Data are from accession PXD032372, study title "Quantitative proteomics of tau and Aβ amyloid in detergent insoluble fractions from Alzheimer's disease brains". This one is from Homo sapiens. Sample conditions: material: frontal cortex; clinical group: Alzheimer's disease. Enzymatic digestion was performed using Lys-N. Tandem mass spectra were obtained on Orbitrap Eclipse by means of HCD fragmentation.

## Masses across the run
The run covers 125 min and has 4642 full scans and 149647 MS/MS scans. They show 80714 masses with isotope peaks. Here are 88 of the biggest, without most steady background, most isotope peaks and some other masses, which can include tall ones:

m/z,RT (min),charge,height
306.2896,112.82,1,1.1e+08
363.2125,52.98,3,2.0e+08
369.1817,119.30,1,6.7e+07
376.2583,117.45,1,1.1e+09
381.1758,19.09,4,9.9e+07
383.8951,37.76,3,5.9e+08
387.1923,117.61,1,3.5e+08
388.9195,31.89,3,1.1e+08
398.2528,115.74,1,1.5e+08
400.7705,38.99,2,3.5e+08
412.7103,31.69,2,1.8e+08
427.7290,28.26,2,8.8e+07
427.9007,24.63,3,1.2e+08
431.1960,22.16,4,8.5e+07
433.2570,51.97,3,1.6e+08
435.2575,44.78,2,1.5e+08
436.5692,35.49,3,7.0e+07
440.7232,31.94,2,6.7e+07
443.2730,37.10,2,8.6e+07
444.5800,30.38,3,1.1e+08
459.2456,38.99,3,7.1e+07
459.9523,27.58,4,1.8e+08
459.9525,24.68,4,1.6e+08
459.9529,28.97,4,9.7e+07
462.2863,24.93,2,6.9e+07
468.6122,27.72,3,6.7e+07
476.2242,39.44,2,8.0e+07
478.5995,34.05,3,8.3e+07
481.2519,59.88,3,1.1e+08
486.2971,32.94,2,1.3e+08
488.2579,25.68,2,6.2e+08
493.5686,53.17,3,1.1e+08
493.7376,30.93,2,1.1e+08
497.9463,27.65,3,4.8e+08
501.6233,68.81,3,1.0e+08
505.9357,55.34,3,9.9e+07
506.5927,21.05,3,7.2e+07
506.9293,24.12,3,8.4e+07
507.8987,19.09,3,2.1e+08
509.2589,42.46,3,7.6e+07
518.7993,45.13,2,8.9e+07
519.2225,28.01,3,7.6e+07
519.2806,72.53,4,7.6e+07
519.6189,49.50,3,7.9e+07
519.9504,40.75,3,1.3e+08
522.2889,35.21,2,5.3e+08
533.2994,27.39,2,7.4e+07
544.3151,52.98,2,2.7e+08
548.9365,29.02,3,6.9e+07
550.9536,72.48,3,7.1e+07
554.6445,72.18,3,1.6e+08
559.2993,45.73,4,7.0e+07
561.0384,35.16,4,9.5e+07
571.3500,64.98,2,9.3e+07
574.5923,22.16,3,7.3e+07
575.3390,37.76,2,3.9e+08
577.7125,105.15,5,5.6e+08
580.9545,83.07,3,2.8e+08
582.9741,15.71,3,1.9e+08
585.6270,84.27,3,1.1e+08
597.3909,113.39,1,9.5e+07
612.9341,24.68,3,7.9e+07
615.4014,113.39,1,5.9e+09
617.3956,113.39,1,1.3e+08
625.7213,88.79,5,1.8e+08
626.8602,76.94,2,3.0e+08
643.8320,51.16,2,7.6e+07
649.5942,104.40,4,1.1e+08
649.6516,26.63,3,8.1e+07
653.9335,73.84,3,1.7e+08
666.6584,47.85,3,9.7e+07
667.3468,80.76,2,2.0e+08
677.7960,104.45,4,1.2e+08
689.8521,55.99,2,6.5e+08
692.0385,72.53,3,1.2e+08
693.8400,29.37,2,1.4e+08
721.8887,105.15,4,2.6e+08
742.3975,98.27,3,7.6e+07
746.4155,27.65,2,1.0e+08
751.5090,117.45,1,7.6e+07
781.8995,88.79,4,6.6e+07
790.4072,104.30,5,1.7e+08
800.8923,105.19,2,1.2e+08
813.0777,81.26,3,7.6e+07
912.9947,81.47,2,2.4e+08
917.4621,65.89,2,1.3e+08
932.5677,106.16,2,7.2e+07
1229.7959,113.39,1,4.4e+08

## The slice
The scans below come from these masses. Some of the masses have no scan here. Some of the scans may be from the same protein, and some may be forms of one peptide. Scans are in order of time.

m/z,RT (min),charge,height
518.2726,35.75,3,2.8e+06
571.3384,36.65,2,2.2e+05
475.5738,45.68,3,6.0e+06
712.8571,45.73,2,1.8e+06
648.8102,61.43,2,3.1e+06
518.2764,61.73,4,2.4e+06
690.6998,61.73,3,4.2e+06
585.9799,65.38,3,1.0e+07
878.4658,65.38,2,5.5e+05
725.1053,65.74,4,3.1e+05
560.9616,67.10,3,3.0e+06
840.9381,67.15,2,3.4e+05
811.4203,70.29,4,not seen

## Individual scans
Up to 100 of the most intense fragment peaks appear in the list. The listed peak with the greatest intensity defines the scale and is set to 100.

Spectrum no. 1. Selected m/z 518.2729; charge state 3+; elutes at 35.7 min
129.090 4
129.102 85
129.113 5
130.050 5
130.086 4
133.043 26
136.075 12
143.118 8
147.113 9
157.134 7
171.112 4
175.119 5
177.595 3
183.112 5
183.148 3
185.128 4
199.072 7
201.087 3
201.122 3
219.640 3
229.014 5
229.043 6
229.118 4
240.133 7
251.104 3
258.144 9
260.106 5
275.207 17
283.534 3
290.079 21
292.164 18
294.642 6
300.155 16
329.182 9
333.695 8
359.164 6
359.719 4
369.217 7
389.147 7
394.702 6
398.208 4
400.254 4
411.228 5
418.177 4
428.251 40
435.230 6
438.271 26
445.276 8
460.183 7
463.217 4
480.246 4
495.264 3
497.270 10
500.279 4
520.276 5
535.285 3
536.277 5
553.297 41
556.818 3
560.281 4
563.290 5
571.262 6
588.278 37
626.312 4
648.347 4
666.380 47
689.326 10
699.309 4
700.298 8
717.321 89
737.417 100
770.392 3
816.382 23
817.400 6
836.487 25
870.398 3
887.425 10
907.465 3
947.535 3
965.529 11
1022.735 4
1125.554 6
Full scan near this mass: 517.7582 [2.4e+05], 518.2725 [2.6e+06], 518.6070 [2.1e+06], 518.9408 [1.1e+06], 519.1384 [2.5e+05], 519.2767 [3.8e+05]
Candidates:
1. KEAVC[+57.0215]EVALDYKK (confident)
Protein: Spectrin beta chain, non-erythrocytic 1 (SPTBN1, Q01082)
Peak annotations: 129.102 -> y(1)-H2O, 130.086 -> y(1)-NH3, 133.043 -> imm C(cam), 136.075 -> imm Y, 143.118 -> int AV-CO, 147.113 -> y(1), 157.134 -> int AL-CO, 171.112 -> int AV, 185.128 -> int AL, 201.087 -> int EA, 201.122 -> int EV-CO, 219.640 -> y(3) 2+, 229.118 -> int EV, 240.133 -> b(2)-H2O, 258.144 -> b(2), 260.106 -> int VC[+57.0215], 275.207 -> y(2), 290.079 -> int C[+57.0215]E, 292.164 -> int YK, 294.642 -> b(5) 2+, 300.155 -> int EAV, 329.182 -> b(3), 333.695 -> y(5) 2+, 359.164 -> b(6) 2+, 369.217 -> y(6) 2+, 389.147 -> int VC[+57.0215]E, 400.254 -> a(4), 411.228 -> b(4)-NH3, 428.251 -> b(4), 438.271 -> y(3), 460.183 -> int EAVC[+57.0215], 463.217 -> int ALDY, 520.276 -> int LDYK, 535.285 -> y(4)-H2O, 536.277 -> y(4)-NH3, 553.297 -> y(4), 560.281 -> a(5), 563.290 -> y(9) 2+, 571.262 -> b(5)-NH3, 588.278 -> b(5), 648.347 -> y(11) 2+, 666.380 -> y(5), 689.326 -> a(6), 699.309 -> b(6)-H2O, 700.298 -> b(6)-NH3, 717.321 -> b(6), 737.417 -> y(6), 816.382 -> b(7), 836.487 -> y(7), 870.398 -> b(8)-NH3, 887.425 -> b(8), 965.529 -> y(8), 1125.554 -> y(9)

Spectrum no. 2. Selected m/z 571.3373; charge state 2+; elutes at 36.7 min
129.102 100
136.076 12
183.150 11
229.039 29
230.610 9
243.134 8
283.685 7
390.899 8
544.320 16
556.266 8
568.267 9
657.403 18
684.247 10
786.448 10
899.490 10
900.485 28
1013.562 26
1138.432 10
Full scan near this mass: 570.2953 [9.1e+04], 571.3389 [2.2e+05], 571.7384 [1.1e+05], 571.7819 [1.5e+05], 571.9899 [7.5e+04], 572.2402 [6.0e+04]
Candidates:
1. KLNEILQARG (confident)
Protein: Eukaryotic translation initiation factor 3 subunit C (EIF3C, Q99613) (or a close relative)
Peak annotations: 544.320 -> y(5), 657.403 -> y(6), 786.448 -> y(7), 900.485 -> y(8), 1013.562 -> y(9)

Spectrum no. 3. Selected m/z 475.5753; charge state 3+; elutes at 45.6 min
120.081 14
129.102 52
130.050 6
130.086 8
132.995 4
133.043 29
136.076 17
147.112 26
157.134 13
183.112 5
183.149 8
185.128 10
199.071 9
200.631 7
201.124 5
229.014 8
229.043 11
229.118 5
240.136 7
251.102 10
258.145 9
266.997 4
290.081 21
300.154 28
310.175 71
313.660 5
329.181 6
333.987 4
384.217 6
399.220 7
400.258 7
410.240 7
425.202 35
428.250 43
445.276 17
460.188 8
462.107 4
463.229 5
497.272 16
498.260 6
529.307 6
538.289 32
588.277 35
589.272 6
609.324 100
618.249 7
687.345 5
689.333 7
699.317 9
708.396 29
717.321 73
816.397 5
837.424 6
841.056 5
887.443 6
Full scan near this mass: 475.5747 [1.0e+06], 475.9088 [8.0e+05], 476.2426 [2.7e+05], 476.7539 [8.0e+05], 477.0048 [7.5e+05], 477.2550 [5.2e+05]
Against scan 1, this peptide measures about 128.09 Da lighter. Shared peaks include scan 1's b(2), b(3), b(4), b(5), b(6), b(7) and y(1). Shifted by that mass: that scan's y(3) to 310.175 (y(2) here), y(4) to 425.202 (y(3) here), y(5) to 538.289 (y(4) here), y(6) to 609.324 (y(5) here), y(7) to 708.396 (y(6) here).
Candidates:
1. KEAVC[+57.0215]EVALDYK (confident)
Protein: Spectrin beta chain, non-erythrocytic 1 (SPTBN1, Q01082)
Peak annotations: 129.102 -> y(1)-H2O, 130.086 -> y(1)-NH3, 133.043 -> imm C(cam), 136.076 -> imm Y, 147.112 -> y(1), 157.134 -> int AL-CO, 185.128 -> int AL, 201.124 -> int EV-CO, 229.118 -> int EV, 240.136 -> b(2)-H2O, 258.145 -> b(2), 290.081 -> int C[+57.0215]E, 300.154 -> int EAV, 310.175 -> y(2), 329.181 -> b(3), 400.258 -> a(4), 410.240 -> b(4)-H2O, 425.202 -> y(3), 428.250 -> b(4), 460.188 -> int EAVC[+57.0215], 538.289 -> y(4), 588.277 -> b(5), 609.324 -> y(5), 689.333 -> a(6), 699.317 -> b(6)-H2O, 708.396 -> y(6), 717.321 -> b(6), 816.397 -> b(7), 837.424 -> y(7)

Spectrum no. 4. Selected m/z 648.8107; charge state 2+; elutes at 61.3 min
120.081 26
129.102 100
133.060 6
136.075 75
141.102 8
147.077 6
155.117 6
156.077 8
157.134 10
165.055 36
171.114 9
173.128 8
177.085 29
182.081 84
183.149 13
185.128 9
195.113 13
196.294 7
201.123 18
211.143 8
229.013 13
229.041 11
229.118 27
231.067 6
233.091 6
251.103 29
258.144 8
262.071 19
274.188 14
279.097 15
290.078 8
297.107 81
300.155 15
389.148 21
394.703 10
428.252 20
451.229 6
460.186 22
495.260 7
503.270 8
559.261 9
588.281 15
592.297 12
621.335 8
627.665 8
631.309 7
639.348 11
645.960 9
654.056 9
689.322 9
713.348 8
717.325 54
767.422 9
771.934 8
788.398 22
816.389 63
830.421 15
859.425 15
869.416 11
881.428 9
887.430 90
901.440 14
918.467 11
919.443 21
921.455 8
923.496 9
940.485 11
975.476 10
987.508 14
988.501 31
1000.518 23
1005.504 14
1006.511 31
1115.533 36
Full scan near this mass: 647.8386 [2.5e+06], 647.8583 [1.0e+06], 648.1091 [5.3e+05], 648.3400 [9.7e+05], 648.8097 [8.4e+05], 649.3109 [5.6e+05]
Compared with scan 3, the neutral mass is about 128.10 Da lighter. The peaks in common include scan 3's b(2), b(4), b(5), b(6) and b(7). Moved by the same mass: that scan's y(2) to 182.081 (y(1) here), y(3) to 297.107 (y(2) here).
Candidates:
1. KEAVC[+57.0215]EVALDY (confident)
Protein: Spectrin beta chain, non-erythrocytic 1 (SPTBN1, Q01082)
Peak annotations: 136.075 -> imm Y, 182.081 -> y(1), 258.144 -> b(2), 279.097 -> y(2)-H2O, 297.107 -> y(2), 300.155 -> int EAV, 389.148 -> int VC[+57.0215]E, 428.252 -> b(4), 460.186 -> int EAVC[+57.0215], 588.281 -> b(5), 717.325 -> b(6), 788.398 -> a(7), 816.389 -> b(7), 869.416 -> b(8)-H2O, 887.430 -> b(8), 1000.518 -> b(9), 1115.533 -> b(10)

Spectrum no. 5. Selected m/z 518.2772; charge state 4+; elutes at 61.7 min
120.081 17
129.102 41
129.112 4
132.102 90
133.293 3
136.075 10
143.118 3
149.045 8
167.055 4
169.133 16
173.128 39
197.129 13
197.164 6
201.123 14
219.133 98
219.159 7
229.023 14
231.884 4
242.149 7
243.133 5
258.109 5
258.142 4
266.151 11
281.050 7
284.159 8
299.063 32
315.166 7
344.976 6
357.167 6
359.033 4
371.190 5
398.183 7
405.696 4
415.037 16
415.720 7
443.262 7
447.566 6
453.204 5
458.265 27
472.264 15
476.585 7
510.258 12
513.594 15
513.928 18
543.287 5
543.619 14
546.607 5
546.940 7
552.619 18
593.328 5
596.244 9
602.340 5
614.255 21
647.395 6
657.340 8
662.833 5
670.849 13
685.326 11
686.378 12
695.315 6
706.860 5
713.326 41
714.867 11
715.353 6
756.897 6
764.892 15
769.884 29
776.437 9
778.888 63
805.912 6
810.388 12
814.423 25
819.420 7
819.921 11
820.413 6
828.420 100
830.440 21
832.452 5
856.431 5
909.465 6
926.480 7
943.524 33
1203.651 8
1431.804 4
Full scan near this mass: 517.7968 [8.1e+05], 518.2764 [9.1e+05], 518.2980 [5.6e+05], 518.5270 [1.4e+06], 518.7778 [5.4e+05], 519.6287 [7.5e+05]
Candidates:
1. KDAKTAASGIPYHSEVPVSL (confident)
Protein: Spectrin beta chain, non-erythrocytic 1 (SPTBN1, Q01082)
Peak annotations: 132.102 -> y(1), 136.075 -> imm Y, 169.133 -> int VP-CO, 197.129 -> int VP, 201.123 -> y(2)-H2O, 219.133 -> y(2), 258.142 -> int SGI, 266.151 -> int PVS-H2O, 284.159 -> int PVS, 315.166 -> b(3), 398.183 -> int PYH, 415.720 -> b(9) 2+, 443.262 -> b(4), 447.566 -> b(13) 3+, 472.264 -> b(10) 2+, 476.585 -> b(14) 3+, 552.619 -> b(16) 3+, 593.328 -> b(12)-H2O 2+, 614.255 -> int PYHSE, 670.849 -> b(13) 2+, 686.378 -> b(7), 713.326 -> int PYHSEV, 769.884 -> b(15)-H2O 2+, 778.888 -> b(15) 2+, 814.423 -> y(16) 2+, 819.420 -> b(16)-H2O 2+, 819.921 -> b(16)-NH3 2+, 828.420 -> b(16) 2+, 830.440 -> b(9), 926.480 -> b(18) 2+, 943.524 -> b(10), 1203.651 -> b(12)

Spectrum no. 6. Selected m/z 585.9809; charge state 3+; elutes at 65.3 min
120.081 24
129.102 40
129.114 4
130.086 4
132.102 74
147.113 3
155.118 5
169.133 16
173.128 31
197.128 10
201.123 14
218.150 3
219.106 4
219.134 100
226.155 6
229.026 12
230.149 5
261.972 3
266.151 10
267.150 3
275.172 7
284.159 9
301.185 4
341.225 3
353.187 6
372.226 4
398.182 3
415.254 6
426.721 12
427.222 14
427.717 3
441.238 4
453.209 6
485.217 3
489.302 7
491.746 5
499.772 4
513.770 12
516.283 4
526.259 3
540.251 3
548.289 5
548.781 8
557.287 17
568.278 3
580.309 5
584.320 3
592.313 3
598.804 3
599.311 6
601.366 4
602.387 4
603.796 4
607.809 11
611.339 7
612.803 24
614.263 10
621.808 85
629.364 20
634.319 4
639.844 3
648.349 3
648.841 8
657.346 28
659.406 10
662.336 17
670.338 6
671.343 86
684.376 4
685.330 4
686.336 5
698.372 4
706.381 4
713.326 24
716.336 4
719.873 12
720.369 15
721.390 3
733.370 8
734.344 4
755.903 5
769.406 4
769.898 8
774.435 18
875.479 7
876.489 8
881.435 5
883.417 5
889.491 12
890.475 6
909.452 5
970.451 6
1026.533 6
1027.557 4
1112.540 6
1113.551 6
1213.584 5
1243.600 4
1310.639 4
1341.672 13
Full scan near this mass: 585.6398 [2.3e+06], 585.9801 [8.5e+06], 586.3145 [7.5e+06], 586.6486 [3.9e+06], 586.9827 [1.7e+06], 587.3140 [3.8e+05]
Compared with scan 5, this peptide measures about 314.16 Da lighter. Recurring here: that scan's y(1) and y(2). Moved by the same mass, divided by the ion's charge: scan 5's b(7) to 372.226 (b(4) here), b(9) to 516.283 (b(6) here), b(10) to 629.364 (b(7) here), b(12) to 889.491 (b(9) here), b(13) 2+ to 513.770 (b(10) 2+ here).
Candidates:
1. KTAASGIPYHSEVPVSL (confident)
Protein: Spectrin beta chain, non-erythrocytic 1 (SPTBN1, Q01082)
Peak annotations: 132.102 -> y(1), 169.133 -> int VP-CO, 197.128 -> int VP, 201.123 -> y(2)-H2O, 219.134 -> y(2), 230.149 -> b(2), 284.159 -> b(3)-NH3, 301.185 -> b(3), 372.226 -> b(4), 398.182 -> int PYH, 415.254 -> y(4), 441.238 -> b(5)-H2O, 453.209 -> int HSEV, 485.217 -> int PYHS, 513.770 -> b(10) 2+, 516.283 -> b(6), 548.289 -> b(11)-H2O 2+, 548.781 -> b(11)-NH3 2+, 557.287 -> b(11) 2+, 580.309 -> precursor-NH3 3+, 601.366 -> a(7), 611.339 -> b(7)-H2O, 612.803 -> b(12)-H2O 2+, 621.808 -> b(12) 2+, 629.364 -> b(7), 662.336 -> b(13)-H2O 2+, 671.343 -> b(13) 2+, 713.326 -> int PYHSEV, 719.873 -> b(14) 2+, 720.369 -> b(14) 2+ isotope, 769.406 -> b(15) 2+, 889.491 -> b(9), 1026.533 -> b(10), 1113.551 -> b(11), 1341.672 -> b(13)

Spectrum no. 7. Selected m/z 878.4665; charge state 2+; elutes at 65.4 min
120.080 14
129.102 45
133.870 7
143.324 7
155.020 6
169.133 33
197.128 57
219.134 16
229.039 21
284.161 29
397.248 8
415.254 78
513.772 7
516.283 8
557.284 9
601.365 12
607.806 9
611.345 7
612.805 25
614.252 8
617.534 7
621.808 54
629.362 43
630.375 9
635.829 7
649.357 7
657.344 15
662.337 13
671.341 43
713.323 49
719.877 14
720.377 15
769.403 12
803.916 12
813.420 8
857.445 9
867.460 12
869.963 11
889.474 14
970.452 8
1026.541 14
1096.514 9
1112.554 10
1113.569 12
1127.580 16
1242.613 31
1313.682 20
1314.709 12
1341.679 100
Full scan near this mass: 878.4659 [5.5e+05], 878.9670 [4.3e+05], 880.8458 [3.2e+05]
Same neutral mass as scan 6, at another charge and at about the same time. Recurring here: that scan's b(11) 2+, b(12) 2+, b(13), b(13) 2+, b(14) 2+, b(15) 2+, y(2) and y(4).
Candidates:
1. KTAASGIPYHSEVPVSL (confident)
Protein: Spectrin beta chain, non-erythrocytic 1 (SPTBN1, Q01082)
Peak annotations: 169.133 -> int VP-CO, 197.128 -> int VP, 219.134 -> y(2), 284.161 -> b(3)-NH3, 397.248 -> y(4)-H2O, 415.254 -> y(4), 513.772 -> b(10) 2+, 516.283 -> b(6), 557.284 -> b(11) 2+, 601.365 -> a(7), 611.345 -> b(7)-H2O, 612.805 -> b(12)-H2O 2+, 621.808 -> b(12) 2+, 629.362 -> b(7), 662.337 -> b(13)-H2O 2+, 671.341 -> b(13) 2+, 713.323 -> int PYHSEV, 719.877 -> b(14) 2+, 720.377 -> b(14) 2+ isotope, 769.403 -> b(15) 2+, 803.916 -> b(16)-H2O 2+, 867.460 -> y(8), 869.963 -> precursor-NH3 2+, 889.474 -> b(9), 1026.541 -> b(10), 1113.569 -> b(11), 1127.580 -> y(10), 1242.613 -> b(12), 1313.682 -> a(13), 1341.679 -> b(13)

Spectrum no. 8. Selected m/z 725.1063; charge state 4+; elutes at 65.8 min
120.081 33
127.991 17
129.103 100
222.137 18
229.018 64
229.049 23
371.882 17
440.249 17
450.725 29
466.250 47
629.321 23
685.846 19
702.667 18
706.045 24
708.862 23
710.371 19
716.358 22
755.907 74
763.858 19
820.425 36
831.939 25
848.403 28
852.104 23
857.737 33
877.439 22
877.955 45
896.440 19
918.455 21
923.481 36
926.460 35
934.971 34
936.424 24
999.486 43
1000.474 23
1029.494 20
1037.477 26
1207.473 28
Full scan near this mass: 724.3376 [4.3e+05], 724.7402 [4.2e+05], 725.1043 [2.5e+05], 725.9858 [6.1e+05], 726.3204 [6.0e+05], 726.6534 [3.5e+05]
Candidates:
1. KRLDEEEEDNEGGEWERVRGGVPLV (tentative)
Protein: Eukaryotic translation initiation factor 3 subunit C (EIF3C, Q99613), if the peptide is right
Peak annotations: 450.725 -> b(7) 2+, 755.907 -> y(14) 2+, 820.425 -> y(15) 2+, 877.439 -> y(16) 2+, 926.460 -> y(17)-NH3 2+, 934.971 -> y(17) 2+, 999.486 -> y(18) 2+, 1029.494 -> b(8)

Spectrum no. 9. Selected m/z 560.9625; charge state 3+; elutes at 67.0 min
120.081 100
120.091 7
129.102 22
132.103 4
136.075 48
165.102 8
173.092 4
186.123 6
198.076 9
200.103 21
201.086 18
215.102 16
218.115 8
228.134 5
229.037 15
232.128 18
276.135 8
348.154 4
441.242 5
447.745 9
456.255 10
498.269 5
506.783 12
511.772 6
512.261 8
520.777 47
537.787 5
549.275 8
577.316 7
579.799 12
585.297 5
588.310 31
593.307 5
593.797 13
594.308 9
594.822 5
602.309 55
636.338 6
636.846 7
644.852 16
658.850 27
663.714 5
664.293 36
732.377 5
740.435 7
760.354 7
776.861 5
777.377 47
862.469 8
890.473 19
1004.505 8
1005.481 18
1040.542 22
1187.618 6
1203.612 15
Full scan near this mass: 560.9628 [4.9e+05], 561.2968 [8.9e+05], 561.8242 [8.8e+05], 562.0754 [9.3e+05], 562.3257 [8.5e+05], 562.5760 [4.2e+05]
Candidates:
1. KLRLNDGNEYLFQA (fairly confident)
Protein: Spectrin beta chain, non-erythrocytic 1 (SPTBN1, Q01082)
Peak annotations: 120.081 -> imm F, 136.075 -> imm Y, 200.103 -> y(2)-H2O, 201.086 -> y(2)-NH3, 218.115 -> y(2), 228.134 -> int LN, 276.135 -> int FQ, 348.154 -> y(3)-NH3, 447.745 -> b(8)-NH3 2+, 456.255 -> b(8) 2+, 511.772 -> b(9)-H2O 2+, 512.261 -> b(9)-NH3 2+, 520.777 -> b(9) 2+, 593.307 -> b(10)-H2O 2+, 593.797 -> b(10)-NH3 2+, 602.309 -> b(10) 2+, 658.850 -> b(11) 2+, 732.377 -> b(12) 2+, 740.435 -> b(6), 1040.542 -> b(9), 1203.612 -> b(10)

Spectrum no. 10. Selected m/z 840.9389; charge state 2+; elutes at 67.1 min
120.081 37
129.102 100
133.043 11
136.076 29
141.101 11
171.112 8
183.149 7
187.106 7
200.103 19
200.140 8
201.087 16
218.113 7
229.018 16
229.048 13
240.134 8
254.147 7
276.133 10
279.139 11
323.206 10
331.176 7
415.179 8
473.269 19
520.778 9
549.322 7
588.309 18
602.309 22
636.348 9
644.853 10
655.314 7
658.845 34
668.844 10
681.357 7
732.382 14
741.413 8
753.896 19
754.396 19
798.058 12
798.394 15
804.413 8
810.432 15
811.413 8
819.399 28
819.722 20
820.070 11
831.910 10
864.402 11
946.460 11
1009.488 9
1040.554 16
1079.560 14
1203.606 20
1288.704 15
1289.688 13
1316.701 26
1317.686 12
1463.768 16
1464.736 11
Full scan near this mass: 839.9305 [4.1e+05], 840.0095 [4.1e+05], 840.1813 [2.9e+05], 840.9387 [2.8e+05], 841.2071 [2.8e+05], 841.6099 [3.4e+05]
The same neutral mass as scan 9, at another charge and at about the same time. Shared peaks include scan 9's b(9), b(9) 2+, b(10), b(10) 2+, b(11) 2+, b(12) 2+ and y(2).
Candidates:
1. KLRLNDGNEYLFQA (fairly confident)
Protein: Spectrin beta chain, non-erythrocytic 1 (SPTBN1, Q01082)
Peak annotations: 120.081 -> imm F, 136.076 -> imm Y, 200.103 -> y(2)-H2O, 201.087 -> y(2)-NH3, 218.113 -> y(2), 520.778 -> b(9) 2+, 602.309 -> b(10) 2+, 658.845 -> b(11) 2+, 732.382 -> b(12) 2+, 1040.554 -> b(9), 1203.606 -> b(10), 1288.704 -> a(11), 1316.701 -> b(11), 1463.768 -> b(12)

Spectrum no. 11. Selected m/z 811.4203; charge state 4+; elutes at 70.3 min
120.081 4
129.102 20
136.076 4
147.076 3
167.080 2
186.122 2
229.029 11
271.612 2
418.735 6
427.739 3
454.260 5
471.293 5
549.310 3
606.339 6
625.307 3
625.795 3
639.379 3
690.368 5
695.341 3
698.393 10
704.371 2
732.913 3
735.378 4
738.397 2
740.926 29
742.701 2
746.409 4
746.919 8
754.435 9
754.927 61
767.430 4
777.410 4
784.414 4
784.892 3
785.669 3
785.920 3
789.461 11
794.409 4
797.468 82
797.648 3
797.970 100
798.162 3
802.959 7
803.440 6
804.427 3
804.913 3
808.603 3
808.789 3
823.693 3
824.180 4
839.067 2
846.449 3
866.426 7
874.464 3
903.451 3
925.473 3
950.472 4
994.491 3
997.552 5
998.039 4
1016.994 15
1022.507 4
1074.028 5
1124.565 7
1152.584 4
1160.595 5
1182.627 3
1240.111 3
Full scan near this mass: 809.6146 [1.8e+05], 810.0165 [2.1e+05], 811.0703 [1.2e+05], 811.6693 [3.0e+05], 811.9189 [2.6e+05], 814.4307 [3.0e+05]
Candidates:
1. K[+57.0215]TALPAQSAATLPARTQETPSAQMEGFLNR (doubtful)
2. [+57.0215]-KTALPAQSAATLPARTQETPSAQMEGFLNR (doubtful)
Too few site-determining ions to place the modification firmly.
Protein: Spectrin beta chain, non-erythrocytic 1 (SPTBN1, Q01082), if the peptide is right
Peak annotations (first sequence): 120.081 -> imm F, 418.735 -> b(8)-H2O 2+, 427.739 -> b(8) 2+, 454.260 -> b(4)-NH3, 471.293 -> b(4), 549.310 -> y(4), 606.339 -> y(5), 625.307 -> y(11) 2+, 639.379 -> b(6), 735.378 -> y(6), 767.430 -> b(7), 866.426 -> y(7), 994.491 -> y(8), 997.552 -> b(19) 2+, 1016.994 -> y(18) 2+

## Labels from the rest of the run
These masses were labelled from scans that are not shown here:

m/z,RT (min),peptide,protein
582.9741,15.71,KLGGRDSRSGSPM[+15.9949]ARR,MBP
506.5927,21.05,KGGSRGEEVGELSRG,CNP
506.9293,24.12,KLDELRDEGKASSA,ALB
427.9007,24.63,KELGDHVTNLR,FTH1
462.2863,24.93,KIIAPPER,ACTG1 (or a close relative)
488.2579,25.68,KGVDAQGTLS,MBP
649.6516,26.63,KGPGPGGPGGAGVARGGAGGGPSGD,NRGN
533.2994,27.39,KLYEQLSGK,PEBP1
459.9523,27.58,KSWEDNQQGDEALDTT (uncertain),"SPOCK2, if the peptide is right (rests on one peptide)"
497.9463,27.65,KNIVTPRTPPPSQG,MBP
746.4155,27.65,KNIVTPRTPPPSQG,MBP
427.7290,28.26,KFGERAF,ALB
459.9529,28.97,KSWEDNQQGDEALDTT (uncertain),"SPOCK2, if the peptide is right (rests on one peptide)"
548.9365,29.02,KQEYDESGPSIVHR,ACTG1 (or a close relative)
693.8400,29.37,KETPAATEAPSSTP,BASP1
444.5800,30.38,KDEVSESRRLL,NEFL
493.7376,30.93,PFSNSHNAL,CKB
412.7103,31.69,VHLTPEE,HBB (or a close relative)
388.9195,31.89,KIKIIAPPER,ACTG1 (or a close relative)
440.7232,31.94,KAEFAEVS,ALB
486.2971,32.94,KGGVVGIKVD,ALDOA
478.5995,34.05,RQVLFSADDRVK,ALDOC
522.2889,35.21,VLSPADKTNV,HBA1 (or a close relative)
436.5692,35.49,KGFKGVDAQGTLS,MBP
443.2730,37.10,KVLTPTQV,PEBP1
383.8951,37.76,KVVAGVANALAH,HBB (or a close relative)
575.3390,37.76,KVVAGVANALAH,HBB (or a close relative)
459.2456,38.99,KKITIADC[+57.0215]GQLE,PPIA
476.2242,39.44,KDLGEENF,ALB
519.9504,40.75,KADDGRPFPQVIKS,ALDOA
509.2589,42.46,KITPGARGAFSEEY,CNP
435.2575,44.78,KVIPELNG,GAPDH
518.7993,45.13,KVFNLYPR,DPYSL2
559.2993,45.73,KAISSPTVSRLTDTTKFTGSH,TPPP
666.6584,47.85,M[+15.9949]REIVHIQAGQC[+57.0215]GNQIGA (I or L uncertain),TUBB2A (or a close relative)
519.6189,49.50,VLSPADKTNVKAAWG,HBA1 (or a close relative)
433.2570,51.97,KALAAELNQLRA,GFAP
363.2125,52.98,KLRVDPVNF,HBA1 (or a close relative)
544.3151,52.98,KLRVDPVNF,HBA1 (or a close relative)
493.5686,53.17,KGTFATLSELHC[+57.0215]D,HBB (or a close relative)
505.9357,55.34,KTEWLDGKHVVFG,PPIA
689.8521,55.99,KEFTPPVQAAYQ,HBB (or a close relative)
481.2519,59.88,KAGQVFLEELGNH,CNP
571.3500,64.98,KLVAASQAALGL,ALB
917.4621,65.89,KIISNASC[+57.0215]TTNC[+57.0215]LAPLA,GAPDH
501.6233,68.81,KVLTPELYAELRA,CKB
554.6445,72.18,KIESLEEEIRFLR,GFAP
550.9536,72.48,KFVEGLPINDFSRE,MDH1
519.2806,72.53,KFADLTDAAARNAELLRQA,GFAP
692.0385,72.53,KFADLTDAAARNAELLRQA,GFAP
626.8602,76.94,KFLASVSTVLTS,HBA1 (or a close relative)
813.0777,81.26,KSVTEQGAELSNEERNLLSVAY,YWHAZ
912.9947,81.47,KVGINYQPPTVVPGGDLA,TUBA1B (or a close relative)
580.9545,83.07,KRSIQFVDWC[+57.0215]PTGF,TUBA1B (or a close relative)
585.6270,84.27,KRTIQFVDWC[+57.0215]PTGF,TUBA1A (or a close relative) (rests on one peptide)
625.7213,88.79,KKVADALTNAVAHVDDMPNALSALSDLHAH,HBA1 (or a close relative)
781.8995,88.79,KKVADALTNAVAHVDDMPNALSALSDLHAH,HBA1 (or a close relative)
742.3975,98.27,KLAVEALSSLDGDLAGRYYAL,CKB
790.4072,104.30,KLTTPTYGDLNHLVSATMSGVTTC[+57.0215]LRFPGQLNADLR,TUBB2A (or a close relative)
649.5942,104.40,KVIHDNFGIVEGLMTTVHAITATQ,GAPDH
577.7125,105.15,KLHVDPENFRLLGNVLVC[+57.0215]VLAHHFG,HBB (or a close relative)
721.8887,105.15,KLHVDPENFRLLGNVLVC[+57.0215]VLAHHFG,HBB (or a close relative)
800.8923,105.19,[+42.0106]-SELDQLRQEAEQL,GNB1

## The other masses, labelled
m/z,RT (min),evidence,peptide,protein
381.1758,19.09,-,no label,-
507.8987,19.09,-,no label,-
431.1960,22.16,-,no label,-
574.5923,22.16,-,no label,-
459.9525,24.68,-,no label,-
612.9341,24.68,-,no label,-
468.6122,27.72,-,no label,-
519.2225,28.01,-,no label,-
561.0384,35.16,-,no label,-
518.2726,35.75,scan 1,KEAVC[+57.0215]EVALDYKK,SPTBN1
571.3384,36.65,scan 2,KLNEILQARG,EIF3C (or a close relative)
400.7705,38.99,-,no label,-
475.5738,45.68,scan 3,KEAVC[+57.0215]EVALDYK,SPTBN1
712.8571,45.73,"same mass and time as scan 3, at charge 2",KEAVC[+57.0215]EVALDYK,SPTBN1
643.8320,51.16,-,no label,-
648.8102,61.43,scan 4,KEAVC[+57.0215]EVALDY,SPTBN1
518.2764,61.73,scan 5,KDAKTAASGIPYHSEVPVSL,SPTBN1
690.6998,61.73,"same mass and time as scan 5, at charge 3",KDAKTAASGIPYHSEVPVSL,SPTBN1
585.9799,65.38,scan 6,KTAASGIPYHSEVPVSL,SPTBN1
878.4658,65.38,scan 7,KTAASGIPYHSEVPVSL,SPTBN1
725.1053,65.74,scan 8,KRLDEEEEDNEGGEWERVRGGVPLV (uncertain),"EIF3C, if the peptide is right"
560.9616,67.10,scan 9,KLRLNDGNEYLFQA,SPTBN1
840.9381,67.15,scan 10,KLRLNDGNEYLFQA,SPTBN1
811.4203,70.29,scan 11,K[+57.0215]TALPAQSAATLPARTQETPSAQMEGFLNR (only a guess),"SPTBN1, if the peptide is right"
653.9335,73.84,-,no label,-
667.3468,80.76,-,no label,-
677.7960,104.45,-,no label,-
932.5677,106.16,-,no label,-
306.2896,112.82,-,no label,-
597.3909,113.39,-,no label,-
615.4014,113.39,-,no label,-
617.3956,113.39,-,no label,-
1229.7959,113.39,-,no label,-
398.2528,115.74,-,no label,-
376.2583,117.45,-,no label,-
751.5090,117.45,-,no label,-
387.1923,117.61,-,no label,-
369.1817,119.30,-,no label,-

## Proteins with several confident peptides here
- Scans 1, 3, 4, 5, 6, 7, 9 and 10: 6 peptides of Spectrin beta chain, non-erythrocytic 1 (SPTBN1, Q01082). These scans cover residues 2238-2270 and 2276-2289 of its 2364 residues. Scan 11 may belong here too.